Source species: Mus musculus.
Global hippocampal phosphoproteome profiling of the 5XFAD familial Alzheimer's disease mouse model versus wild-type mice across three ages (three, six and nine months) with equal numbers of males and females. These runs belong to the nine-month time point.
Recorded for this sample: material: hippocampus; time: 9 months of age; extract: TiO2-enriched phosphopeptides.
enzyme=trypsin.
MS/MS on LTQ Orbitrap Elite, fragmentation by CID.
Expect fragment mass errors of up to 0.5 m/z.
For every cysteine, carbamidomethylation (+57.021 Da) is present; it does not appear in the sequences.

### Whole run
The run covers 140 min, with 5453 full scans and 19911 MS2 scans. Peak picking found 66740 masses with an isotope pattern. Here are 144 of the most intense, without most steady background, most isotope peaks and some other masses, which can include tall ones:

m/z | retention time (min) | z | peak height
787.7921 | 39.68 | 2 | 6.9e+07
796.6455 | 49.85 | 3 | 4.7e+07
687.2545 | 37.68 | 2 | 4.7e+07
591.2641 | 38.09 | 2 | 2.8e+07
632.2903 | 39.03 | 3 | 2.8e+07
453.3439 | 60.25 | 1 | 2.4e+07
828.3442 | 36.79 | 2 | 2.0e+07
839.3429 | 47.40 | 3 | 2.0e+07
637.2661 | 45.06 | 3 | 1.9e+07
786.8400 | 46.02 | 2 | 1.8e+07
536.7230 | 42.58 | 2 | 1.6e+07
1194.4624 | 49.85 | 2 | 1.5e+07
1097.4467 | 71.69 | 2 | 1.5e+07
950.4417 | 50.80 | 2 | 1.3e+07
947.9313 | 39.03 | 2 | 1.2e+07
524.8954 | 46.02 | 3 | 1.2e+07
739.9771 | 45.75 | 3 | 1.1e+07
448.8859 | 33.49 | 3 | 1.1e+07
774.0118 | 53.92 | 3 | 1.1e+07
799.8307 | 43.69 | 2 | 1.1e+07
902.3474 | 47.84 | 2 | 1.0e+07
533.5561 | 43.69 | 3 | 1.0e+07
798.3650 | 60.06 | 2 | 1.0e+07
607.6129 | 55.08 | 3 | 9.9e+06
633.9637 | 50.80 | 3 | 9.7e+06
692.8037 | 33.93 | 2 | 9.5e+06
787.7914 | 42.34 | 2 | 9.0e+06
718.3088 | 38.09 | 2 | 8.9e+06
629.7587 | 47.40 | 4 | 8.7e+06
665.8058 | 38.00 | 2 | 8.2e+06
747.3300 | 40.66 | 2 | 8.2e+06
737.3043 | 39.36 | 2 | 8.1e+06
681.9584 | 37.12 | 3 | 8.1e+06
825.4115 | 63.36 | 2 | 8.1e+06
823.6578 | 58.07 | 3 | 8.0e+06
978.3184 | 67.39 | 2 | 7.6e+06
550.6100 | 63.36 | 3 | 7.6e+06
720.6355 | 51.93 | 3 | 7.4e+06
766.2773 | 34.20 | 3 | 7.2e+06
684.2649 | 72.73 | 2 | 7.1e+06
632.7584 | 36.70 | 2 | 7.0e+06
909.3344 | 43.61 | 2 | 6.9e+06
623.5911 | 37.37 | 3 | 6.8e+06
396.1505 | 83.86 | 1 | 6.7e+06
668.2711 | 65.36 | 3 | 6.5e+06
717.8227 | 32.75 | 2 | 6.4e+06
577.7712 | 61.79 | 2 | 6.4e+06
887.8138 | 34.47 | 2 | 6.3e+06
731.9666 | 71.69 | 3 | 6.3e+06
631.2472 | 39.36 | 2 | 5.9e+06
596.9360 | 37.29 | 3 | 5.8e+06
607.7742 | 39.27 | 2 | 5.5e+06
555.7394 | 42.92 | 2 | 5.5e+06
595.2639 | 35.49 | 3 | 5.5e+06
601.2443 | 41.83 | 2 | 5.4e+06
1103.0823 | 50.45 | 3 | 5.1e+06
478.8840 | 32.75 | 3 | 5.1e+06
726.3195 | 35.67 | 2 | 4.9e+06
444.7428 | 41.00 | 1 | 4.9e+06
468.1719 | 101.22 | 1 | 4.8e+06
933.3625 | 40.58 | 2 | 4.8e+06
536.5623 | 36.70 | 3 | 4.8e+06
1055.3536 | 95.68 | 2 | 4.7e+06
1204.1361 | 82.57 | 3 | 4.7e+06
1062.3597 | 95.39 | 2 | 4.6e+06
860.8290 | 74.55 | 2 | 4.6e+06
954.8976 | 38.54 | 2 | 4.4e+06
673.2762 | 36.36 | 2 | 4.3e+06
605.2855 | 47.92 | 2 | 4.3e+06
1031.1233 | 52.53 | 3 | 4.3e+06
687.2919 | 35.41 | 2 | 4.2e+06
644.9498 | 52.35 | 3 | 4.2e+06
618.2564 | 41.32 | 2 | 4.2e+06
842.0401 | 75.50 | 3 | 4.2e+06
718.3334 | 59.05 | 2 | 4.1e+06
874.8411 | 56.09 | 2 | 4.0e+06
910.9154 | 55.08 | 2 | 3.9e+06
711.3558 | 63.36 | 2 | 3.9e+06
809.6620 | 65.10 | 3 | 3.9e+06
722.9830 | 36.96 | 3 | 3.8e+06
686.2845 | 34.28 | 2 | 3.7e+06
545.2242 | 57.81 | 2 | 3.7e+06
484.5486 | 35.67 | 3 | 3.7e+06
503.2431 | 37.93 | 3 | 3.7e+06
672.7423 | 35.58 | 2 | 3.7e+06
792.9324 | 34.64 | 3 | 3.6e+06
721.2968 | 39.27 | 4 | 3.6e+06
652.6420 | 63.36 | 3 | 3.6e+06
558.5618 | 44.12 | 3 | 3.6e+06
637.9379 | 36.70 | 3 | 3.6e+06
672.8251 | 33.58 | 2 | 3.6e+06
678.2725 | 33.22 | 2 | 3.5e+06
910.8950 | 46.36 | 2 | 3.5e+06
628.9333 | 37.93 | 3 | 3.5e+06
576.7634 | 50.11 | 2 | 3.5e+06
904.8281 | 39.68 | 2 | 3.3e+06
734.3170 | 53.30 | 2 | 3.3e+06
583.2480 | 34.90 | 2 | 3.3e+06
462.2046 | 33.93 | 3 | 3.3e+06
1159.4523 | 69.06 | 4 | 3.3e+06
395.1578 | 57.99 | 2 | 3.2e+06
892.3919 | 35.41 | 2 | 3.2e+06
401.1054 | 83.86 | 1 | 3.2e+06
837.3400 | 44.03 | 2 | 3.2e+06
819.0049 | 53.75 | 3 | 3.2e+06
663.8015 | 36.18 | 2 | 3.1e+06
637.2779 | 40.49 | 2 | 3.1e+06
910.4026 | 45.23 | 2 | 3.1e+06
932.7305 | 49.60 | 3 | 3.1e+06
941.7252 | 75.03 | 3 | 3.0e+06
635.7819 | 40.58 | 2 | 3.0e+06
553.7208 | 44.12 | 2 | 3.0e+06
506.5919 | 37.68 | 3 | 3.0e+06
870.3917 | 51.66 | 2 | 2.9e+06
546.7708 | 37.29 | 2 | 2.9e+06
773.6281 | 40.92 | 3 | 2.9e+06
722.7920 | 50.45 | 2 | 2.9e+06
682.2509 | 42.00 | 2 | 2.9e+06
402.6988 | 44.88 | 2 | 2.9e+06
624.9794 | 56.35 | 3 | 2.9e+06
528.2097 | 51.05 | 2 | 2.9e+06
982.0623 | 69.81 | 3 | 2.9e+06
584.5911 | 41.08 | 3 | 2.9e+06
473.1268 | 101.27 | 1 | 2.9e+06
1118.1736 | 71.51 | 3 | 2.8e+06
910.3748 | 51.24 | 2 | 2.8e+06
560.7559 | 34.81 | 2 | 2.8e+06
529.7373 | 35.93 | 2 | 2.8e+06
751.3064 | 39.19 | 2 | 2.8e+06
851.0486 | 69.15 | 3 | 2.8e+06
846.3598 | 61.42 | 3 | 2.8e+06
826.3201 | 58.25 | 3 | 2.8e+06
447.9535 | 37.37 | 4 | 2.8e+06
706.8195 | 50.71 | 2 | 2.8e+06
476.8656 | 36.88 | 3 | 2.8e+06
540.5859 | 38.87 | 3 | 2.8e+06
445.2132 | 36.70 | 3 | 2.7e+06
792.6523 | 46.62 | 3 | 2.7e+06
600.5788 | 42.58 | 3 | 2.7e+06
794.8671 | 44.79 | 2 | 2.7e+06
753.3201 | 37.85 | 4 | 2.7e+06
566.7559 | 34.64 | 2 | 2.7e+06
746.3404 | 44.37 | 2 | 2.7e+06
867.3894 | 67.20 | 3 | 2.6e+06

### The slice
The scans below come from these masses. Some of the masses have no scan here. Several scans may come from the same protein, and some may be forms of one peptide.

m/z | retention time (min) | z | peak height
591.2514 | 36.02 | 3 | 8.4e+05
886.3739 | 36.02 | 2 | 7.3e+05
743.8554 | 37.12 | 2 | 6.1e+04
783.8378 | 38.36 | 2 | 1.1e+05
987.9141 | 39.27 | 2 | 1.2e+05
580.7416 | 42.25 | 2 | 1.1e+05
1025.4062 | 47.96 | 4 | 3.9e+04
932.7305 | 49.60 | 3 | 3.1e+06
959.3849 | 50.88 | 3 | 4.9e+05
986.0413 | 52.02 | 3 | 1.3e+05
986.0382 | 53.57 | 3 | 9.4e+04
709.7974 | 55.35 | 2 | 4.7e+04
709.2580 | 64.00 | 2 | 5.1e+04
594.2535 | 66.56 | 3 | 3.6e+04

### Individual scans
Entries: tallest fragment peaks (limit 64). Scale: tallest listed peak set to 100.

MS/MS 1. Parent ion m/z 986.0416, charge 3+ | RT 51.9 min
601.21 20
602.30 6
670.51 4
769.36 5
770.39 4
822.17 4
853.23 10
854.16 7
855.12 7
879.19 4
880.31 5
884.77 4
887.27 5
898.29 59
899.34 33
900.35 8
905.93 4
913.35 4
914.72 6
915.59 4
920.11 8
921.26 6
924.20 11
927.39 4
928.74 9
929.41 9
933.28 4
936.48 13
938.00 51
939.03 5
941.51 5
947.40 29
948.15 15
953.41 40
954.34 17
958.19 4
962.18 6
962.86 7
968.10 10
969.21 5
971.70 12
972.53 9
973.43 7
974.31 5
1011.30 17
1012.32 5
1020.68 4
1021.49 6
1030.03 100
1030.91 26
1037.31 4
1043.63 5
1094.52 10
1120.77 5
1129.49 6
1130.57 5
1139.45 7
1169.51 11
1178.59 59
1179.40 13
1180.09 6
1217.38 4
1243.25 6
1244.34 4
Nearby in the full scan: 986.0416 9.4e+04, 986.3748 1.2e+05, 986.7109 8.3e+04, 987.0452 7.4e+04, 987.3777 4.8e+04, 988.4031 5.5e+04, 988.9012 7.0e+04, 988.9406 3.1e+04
Marked peaks: 853.23 (y7) | 924.20 (y8) | 1011.30 (y9) | 1139.45 (y11) | 1030.03 (y20(2+)) | 1094.52 (y21(2+)) | 1178.59 (y23(2+)) | 601.21 (b6) | 769.36 (b8) | 898.29 (b9) | 913.35 (y9-98) | 1129.49 (y23-98(2+)) | 1169.51 (y23-18(2+)) | 880.31 (b9-18) | 968.10 (b21-98(2+)) | 928.74 (y18-18(2+) or b19-18(2+)) | 938.00 (b19(2+) or y18(2+)) | 953.41 (p-98(3+)) | 602.30 (b6 M+1) | 899.34 (b9 M+1) | 1012.32 (y9 M+1)
Leading candidate: EAAEAEPAEPSS[+79.9663]PAAEAEGASAS[+79.9663]STSS[+79.9663]PK
Certainty: doubtful, 25%
Other contenders: EAAEAEPAEPSS[+79.9663]PAAEAEGASASS[+79.9663]TSS[+79.9663]PK (doubtful, 15%); EAAEAEPAEPS[+79.9663]SPAAEAEGASAS[+79.9663]STSS[+79.9663]PK (doubtful, 5%); EAAEAEPAEPSS[+79.9663]PAAEAEGASAS[+79.9663]STS[+79.9663]SPK (doubtful, 5%)

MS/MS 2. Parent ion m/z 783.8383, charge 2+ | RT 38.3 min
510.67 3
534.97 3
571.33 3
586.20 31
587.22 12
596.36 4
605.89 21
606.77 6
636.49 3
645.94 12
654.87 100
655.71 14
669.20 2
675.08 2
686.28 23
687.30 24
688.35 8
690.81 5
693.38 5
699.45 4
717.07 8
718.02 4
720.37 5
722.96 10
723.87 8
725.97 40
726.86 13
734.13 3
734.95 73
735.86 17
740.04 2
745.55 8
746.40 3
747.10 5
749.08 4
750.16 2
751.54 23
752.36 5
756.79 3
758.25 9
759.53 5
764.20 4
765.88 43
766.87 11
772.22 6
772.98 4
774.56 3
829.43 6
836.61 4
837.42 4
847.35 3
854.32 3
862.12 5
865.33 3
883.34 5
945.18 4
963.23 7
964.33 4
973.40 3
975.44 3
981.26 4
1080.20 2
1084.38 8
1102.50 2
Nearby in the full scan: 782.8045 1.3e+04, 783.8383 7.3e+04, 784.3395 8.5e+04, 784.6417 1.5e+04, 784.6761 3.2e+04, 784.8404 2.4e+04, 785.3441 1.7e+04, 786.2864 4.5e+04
Marked peaks: 586.20 (y6) | 687.30 (y7) | 758.25 (y8) | 829.43 (y9) | 973.40 (y11) | 654.87 (y14(2+)) | 981.26 (b10) | 645.94 (y14-18(2+)) | 883.34 (b10-98) | 963.23 (b10-18) | 734.95 (p-98(2+)) | 587.22 (y6 M+1) | 688.35 (y7 M+1) | 964.33 (b10-18 M+1)
Leading candidate: EEPAS[+79.9663]GSAATPAAAEK
Certainty: leaning, 70%
Other contenders: EEPASGS[+79.9663]AATPAAAEK (doubtful, 20%)

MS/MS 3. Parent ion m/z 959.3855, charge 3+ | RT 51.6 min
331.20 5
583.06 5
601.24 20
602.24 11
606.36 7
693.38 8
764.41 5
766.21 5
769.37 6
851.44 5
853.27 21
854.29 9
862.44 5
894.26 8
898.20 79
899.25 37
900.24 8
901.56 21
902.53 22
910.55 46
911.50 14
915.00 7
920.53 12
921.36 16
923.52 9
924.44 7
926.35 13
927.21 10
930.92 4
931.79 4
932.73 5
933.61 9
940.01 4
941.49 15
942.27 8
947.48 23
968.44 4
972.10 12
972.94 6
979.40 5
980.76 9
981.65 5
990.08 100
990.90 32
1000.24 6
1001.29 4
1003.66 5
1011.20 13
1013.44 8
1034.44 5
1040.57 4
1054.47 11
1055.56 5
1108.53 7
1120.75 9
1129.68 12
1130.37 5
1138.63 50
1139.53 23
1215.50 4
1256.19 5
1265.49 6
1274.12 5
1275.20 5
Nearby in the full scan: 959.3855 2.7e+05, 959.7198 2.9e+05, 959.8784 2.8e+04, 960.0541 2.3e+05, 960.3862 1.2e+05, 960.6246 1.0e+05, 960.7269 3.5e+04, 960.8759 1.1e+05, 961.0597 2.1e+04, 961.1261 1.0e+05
Marked peaks: 331.20 (y3) | 606.36 (y6) | 693.38 (y7) | 764.41 (y8) | 851.44 (y9) | 979.40 (y11) | 1108.53 (y12) | 941.49 (y19(2+)) | 990.08 (y20(2+)) | 1054.47 (y21(2+)) | 1138.63 (y23(2+)) | 601.24 (b6) | 769.37 (b8) | 898.20 (b9) | 1013.44 (b20(2+)) | 1129.68 (y23-18(2+)) | 899.25 (b9 M+1)
Leading candidate: EAAEAEPAEPS[+79.9663]S[+79.9663]PAAEAEGASASSTSSPK
Certainty: leaning, 75%

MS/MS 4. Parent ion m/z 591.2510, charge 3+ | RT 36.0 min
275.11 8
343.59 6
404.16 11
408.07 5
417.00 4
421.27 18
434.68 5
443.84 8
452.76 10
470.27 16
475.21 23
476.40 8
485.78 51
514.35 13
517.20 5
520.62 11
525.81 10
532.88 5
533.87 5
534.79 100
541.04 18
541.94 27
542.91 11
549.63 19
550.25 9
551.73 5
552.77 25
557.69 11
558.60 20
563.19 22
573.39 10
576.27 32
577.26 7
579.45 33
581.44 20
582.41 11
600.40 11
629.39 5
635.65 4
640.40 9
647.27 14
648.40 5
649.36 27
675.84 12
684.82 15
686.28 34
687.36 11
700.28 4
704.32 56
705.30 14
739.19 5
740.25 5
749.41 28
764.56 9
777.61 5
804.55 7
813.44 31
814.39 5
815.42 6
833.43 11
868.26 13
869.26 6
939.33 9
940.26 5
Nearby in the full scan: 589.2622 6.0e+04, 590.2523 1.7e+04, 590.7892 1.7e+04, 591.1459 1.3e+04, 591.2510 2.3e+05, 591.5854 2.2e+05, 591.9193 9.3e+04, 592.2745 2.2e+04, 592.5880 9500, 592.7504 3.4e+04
Marked peaks: 275.11 (y3) | 404.16 (y4) | 475.21 (y5) | 576.27 (y6) | 647.27 (y7) | 704.32 (y8) | 833.43 (y9) | 452.76 (y10(2+)) | 517.20 (y11(2+)) | 552.77 (y12(2+)) | 581.44 (y13(2+)) | 739.19 (b7) | 868.26 (b8) | 434.68 (b8(2+)) | 939.33 (b9) | 470.27 (b9(2+)) | 534.79 (b10(2+)) | 563.19 (b11(2+)) | 649.36 (b13(2+)) | 684.82 (b14(2+)) | 749.41 (b15(2+)) | 813.44 (b17(2+)) | 686.28 (y8-18) | 421.27 (b9-98(2+)) | 485.78 (b10-98(2+)) | 525.81 (b10-18(2+)) | 514.35 (b11-98(2+)) | 549.63 (b12-98(2+)) | 600.40 (b13-98(2+)) | 640.40 (b13-18(2+)) | 635.65 (b14-98(2+)) | 675.84 (b14-18(2+)) | 700.28 (b15-98(2+)) | 764.56 (b17-98(2+)) | 558.60 (p-98(3+)) | 476.40 (y5 M+1) | 577.26 (y6 M+1) | 648.40 (y7 M+1) | 687.36 (y8-18 M+1) | 705.30 (y8 M+1) | 869.26 (b8 M+1) | 940.26 (b9 M+1)
Leading candidate: KES[+79.9663]GEGAEAEGATAEGAK
Certainty: confident, 99%

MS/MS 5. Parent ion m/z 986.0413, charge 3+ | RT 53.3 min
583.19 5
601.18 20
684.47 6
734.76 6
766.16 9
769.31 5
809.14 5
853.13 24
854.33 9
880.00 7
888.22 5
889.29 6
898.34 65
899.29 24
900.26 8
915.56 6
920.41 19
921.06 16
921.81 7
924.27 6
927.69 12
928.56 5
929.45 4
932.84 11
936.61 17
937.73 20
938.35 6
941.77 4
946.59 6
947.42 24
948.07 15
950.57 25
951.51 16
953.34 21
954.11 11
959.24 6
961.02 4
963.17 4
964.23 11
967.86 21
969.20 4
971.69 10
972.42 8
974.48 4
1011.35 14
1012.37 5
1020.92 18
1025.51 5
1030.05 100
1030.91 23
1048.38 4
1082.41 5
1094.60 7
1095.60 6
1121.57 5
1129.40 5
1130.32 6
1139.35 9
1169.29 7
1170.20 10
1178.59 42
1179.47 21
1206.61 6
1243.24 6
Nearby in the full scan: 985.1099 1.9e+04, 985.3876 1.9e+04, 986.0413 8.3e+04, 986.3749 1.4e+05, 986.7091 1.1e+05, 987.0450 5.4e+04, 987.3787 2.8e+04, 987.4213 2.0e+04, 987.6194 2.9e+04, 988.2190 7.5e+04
Marked peaks: 766.16 (y6) | 853.13 (y7) | 1011.35 (y9) | 1139.35 (y11) | 734.76 (y14(2+)) | 1030.05 (y20(2+)) | 1178.59 (y23(2+)) | 601.18 (b6) | 769.31 (b8) | 898.34 (b9) | 1129.40 (y23-98(2+)) | 583.19 (b6-18) | 967.86 (b21-98(2+)) | 937.73 (y18(2+) or b19(2+)) | 953.34 (p-98(3+)) | 899.29 (b9 M+1) | 1012.37 (y9 M+1)
Leading candidate: EAAEAEPAEPSS[+79.9663]PAAEAEGASASS[+79.9663]TSS[+79.9663]PK
Certainty: doubtful, 25%
Other contenders: EAAEAEPAEPSS[+79.9663]PAAEAEGASASSTS[+79.9663]S[+79.9663]PK (doubtful, 20%); EAAEAEPAEPSS[+79.9663]PAAEAEGASAS[+79.9663]STSS[+79.9663]PK (doubtful, 10%); EAAEAEPAEPSS[+79.9663]PAAEAEGASASST[+79.9663]SS[+79.9663]PK (doubtful, 10%)

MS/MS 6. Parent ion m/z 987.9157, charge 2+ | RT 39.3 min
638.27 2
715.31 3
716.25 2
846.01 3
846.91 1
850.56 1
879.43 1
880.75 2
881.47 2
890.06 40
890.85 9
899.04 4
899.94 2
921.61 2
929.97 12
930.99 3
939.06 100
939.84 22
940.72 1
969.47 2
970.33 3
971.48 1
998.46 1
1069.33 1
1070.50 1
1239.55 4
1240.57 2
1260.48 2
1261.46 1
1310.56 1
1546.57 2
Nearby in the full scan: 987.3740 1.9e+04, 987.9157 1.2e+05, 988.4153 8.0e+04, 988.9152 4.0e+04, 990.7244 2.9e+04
Marked peaks: 715.31 (b7) | 998.46 (b10) | 1239.55 (b13) | 1310.56 (b14) | 638.27 (y6-98) | 879.43 (y9-98) | 846.01 (y17-98(2+)) | 1546.57 (b16-98) | 970.33 (a10) | 939.06 (p-98(2+)) | 716.25 (b7 M+1) | 1240.57 (b13 M+1)
Leading candidate: GEATAERPGEAAVAS[+79.9663]S[+79.9663]PSK
Certainty: tentative, 60%
Other contenders: GEATAERPGEAAVASS[+79.9663]PS[+79.9663]K (doubtful, 20%); GEATAERPGEAAVAS[+79.9663]SPS[+79.9663]K (doubtful, 5%)

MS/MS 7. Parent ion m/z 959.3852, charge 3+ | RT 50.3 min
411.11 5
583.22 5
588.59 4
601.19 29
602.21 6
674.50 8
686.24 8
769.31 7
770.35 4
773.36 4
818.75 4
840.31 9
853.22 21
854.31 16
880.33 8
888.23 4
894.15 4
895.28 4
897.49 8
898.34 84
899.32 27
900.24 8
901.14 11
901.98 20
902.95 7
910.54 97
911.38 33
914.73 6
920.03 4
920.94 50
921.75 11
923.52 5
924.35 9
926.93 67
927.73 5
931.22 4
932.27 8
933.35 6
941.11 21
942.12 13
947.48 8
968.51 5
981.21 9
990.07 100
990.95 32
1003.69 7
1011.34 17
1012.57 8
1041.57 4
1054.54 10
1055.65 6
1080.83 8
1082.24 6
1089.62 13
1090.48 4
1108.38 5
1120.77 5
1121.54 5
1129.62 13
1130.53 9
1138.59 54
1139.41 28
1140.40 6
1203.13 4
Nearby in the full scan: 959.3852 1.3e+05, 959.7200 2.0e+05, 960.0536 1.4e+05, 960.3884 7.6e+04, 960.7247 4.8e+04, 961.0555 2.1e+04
Marked peaks: 411.11 (y3) | 686.24 (y6) | 853.22 (y7) | 924.35 (y8) | 1011.34 (y9) | 990.07 (y20(2+)) | 1054.54 (y21(2+)) | 1138.59 (y23(2+)) | 1203.13 (y24(2+)) | 601.19 (b6) | 769.31 (b8) | 1129.62 (y23-18(2+)) | 583.22 (b6-18) | 880.33 (b9-18) | 941.11 (y20-98(2+) or y19(2+)) | 926.93 (p-98(3+)) | 602.21 (b6 M+1)
Leading candidate: EAAEAEPAEPSSPAAEAEGASAS[+79.9663]STSS[+79.9663]PK
Certainty: tentative, 40%
Other contenders: EAAEAEPAEPSSPAAEAEGASASS[+79.9663]TSS[+79.9663]PK (doubtful, 30%); EAAEAEPAEPSSPAAEAEGASASSTS[+79.9663]S[+79.9663]PK (doubtful, 5%); EAAEAEPAEPSSPAAEAEGAS[+79.9663]ASSTSS[+79.9663]PK (doubtful, 5%)

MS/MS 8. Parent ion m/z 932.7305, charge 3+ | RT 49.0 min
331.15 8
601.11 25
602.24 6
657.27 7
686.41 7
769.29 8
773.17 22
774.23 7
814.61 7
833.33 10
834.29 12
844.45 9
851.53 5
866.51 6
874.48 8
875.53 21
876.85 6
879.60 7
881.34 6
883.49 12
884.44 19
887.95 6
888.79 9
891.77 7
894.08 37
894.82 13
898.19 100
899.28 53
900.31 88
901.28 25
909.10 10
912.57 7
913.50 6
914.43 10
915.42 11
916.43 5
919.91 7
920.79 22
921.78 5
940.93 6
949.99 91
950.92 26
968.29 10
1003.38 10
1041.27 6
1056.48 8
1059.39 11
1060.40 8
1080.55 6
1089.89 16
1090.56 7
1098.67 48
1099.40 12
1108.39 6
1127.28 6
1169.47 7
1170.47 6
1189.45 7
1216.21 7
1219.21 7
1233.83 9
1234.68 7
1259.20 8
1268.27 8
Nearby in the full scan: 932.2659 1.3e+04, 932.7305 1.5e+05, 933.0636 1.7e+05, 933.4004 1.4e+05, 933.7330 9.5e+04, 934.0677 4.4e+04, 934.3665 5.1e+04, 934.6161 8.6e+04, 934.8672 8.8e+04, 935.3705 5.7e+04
Marked peaks: 773.17 (y7) | 844.45 (y8) | 1059.39 (y11) | 949.99 (y20(2+)) | 1098.67 (y23(2+)) | 601.11 (b6) | 1169.47 (b12) | 1099.40 (b24(2+)) | 833.33 (y9-98) | 888.79 (b19-18(2+)) | 1003.38 (b22-18(2+)) | 898.19 (b9 or b19(2+)) | 900.31 (p-98(3+)) | 602.24 (b6 M+1) | 774.23 (y7 M+1) | 1060.40 (y11 M+1) | 1170.47 (b12 M+1)
Leading candidate: EAAEAEPAEPSSPAAEAEGASASSTSS[+79.9663]PK
Certainty: tentative, 40%
Other contenders: EAAEAEPAEPSSPAAEAEGASASSTS[+79.9663]SPK (doubtful, 20%); EAAEAEPAEPSSPAAEAEGASASST[+79.9663]SSPK (doubtful, 10%); EAAEAEPAEPSSPAAEAEGASASS[+79.9663]TSSPK (doubtful, 5%)

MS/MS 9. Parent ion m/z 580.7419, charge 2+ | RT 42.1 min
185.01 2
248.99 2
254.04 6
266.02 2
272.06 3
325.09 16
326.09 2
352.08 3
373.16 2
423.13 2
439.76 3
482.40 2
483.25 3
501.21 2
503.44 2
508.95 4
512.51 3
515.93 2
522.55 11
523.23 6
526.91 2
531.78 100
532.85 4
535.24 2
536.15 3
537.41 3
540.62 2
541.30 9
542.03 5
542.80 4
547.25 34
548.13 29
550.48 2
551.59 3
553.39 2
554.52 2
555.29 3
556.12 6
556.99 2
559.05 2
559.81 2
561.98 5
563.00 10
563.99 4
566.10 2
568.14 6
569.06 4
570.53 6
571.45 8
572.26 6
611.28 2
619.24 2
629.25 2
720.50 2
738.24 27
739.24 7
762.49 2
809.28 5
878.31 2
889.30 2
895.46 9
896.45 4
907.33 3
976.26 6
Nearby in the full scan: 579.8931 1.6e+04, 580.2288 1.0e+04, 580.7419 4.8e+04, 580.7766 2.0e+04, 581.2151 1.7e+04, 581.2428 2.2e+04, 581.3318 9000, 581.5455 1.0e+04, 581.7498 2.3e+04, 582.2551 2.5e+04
Marked peaks: 373.16 (y3) | 738.24 (y6) | 809.28 (y7) | 976.26 (y8) | 352.08 (b3) | 423.13 (b4) | 878.31 (y8-98) | 254.04 (b3-98) | 325.09 (b4-98) | 531.78 (p-98(2+)) | 571.45 (p-18(2+)) | 739.24 (y6 M+1)
Leading candidate: AIS[+79.9663]APTS[+79.9663]PTR
Certainty: fairly confident, 95%

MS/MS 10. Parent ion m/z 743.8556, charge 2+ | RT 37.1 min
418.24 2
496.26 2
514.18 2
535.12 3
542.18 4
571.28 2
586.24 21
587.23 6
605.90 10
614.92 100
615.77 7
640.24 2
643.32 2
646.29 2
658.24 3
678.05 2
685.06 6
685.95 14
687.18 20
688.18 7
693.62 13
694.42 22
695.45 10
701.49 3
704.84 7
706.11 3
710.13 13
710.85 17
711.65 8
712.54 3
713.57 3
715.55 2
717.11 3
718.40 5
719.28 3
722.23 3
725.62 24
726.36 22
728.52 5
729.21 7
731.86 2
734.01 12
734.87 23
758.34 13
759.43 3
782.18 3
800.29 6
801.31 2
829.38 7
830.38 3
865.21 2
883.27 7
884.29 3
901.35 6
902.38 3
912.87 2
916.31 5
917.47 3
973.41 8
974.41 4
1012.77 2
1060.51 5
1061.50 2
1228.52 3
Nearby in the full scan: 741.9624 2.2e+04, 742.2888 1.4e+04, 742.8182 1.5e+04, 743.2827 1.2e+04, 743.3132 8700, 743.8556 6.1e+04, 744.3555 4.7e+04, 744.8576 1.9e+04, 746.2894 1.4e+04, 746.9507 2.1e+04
Marked peaks: 418.24 (y4) | 586.24 (y6) | 687.18 (y7) | 758.34 (y8) | 829.38 (y9) | 916.31 (y10) | 973.41 (y11) | 1060.51 (y12) | 1228.52 (y14) | 614.92 (y14(2+)) | 514.18 (b5) | 658.24 (b7) | 729.21 (b8) | 800.29 (b9) | 901.35 (b10) | 605.90 (y14-18(2+)) | 496.26 (b5-18) | 640.24 (b7-18) | 782.18 (b9-18) | 883.27 (b10-18) | 734.87 (p-18(2+)) | 587.23 (y6 M+1) | 688.18 (y7 M+1) | 759.43 (y8 M+1) | 801.31 (b9 M+1) | 830.38 (y9 M+1) | 884.29 (b10-18 M+1) | 902.38 (b10 M+1) | 917.47 (y10 M+1) | 974.41 (y11 M+1) | 1061.50 (y12 M+1)
Leading candidate: EEPASGSAATPAAAEK
Certainty: confident, 99%

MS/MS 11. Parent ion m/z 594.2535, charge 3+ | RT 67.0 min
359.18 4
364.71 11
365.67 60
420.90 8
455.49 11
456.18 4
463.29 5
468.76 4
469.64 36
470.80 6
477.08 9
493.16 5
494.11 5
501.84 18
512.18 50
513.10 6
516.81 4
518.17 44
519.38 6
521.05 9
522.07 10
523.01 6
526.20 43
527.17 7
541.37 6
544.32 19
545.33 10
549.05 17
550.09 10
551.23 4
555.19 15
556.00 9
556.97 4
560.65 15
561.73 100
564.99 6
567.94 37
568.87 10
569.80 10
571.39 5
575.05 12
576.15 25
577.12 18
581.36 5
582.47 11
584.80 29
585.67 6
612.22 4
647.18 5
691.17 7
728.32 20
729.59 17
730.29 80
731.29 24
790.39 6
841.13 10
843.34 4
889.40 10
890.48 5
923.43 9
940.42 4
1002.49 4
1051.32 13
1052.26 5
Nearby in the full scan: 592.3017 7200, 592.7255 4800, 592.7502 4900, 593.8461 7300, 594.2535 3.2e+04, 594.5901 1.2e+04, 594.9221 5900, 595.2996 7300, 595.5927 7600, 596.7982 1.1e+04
Marked peaks: 730.29 (y6) | 365.67 (y6(2+)) | 843.34 (y7) | 940.42 (y8) | 567.94 (y10(2+)) | 647.18 (b5) | 841.13 (b7) | 469.64 (b8(2+)) | 1051.32 (b9) | 526.20 (b9(2+)) | 575.05 (b10(2+)) | 549.05 (b5-98) | 477.08 (b9-98(2+)) | 561.73 (p-98(3+)) | 731.29 (y6 M+1) | 1052.26 (b9 M+1)
Leading candidate: SQS[+79.9663]PS[+79.9663]PPPLPEDLEK
Certainty: tentative, 45%
Other contenders: S[+79.9663]QS[+79.9663]PSPPPLPEDLEK (doubtful, 30%); S[+79.9663]QSPS[+79.9663]PPPLPEDLEK (doubtful, 15%)

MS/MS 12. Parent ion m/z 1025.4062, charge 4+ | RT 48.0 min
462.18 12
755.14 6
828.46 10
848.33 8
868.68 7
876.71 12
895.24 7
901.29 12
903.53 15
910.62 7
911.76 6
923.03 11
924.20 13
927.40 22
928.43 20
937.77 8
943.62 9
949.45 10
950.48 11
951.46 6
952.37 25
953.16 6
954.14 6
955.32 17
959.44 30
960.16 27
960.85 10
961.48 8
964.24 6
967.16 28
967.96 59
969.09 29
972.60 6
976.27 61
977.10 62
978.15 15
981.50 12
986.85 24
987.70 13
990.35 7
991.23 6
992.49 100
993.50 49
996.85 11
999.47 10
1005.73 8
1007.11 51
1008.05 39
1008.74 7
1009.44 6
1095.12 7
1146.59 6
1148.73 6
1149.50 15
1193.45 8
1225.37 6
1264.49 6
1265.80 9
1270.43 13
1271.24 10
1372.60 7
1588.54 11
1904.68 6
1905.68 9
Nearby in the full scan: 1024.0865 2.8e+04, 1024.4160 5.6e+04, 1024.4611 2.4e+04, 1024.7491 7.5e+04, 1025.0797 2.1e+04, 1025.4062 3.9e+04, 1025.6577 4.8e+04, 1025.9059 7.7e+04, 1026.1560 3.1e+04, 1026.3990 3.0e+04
Marked peaks: none
Leading candidate: not identified

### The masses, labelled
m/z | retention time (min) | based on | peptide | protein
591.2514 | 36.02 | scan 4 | KES[+79.9663]GEGAEAEGATAEGAK | Marcks
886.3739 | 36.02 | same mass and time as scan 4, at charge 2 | KES[+79.9663]GEGAEAEGATAEGAK | Marcks
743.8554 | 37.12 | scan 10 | EEPASGSAATPAAAEK | Marcks
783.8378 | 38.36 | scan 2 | EEPAS[+79.9663]GSAATPAAAEK (site uncertain) | Marcks
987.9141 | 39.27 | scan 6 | GEATAERPGEAAVAS[+79.9663]S[+79.9663]PSK (site uncertain) | Marcks
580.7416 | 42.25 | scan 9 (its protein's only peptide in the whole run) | AIS[+79.9663]APTS[+79.9663]PTR | Mief1 (rests on one peptide)
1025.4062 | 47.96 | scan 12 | unknown | -
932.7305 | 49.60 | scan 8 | EAAEAEPAEPSSPAAEAEGASASSTSS[+79.9663]PK (only a guess) | Marcks, if the peptide is right
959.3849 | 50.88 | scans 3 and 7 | EAAEAEPAEPS[+79.9663]S[+79.9663]PAAEAEGASASSTSSPK (uncertain) | Marcks, if the peptide is right
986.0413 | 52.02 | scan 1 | EAAEAEPAEPSS[+79.9663]PAAEAEGASAS[+79.9663]STSS[+79.9663]PK (only a guess) | Marcks, if the peptide is right
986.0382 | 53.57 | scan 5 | EAAEAEPAEPSS[+79.9663]PAAEAEGASASS[+79.9663]TSS[+79.9663]PK (only a guess) | Marcks, if the peptide is right
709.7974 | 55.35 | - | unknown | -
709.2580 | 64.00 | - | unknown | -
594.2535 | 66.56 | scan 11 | SQS[+79.9663]PS[+79.9663]PPPLPEDLEK (site uncertain) | Acin1

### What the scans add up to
- Scans 2, 4, 6 and 10: 3 peptides of Myristoylated alanine-rich C-kinase substrate (Marcks, P26645). These scans cover residues 12-30, 70-85 and 169-186 of its 309 residues. Scans 1, 3, 5, 7 and 8 may belong here too.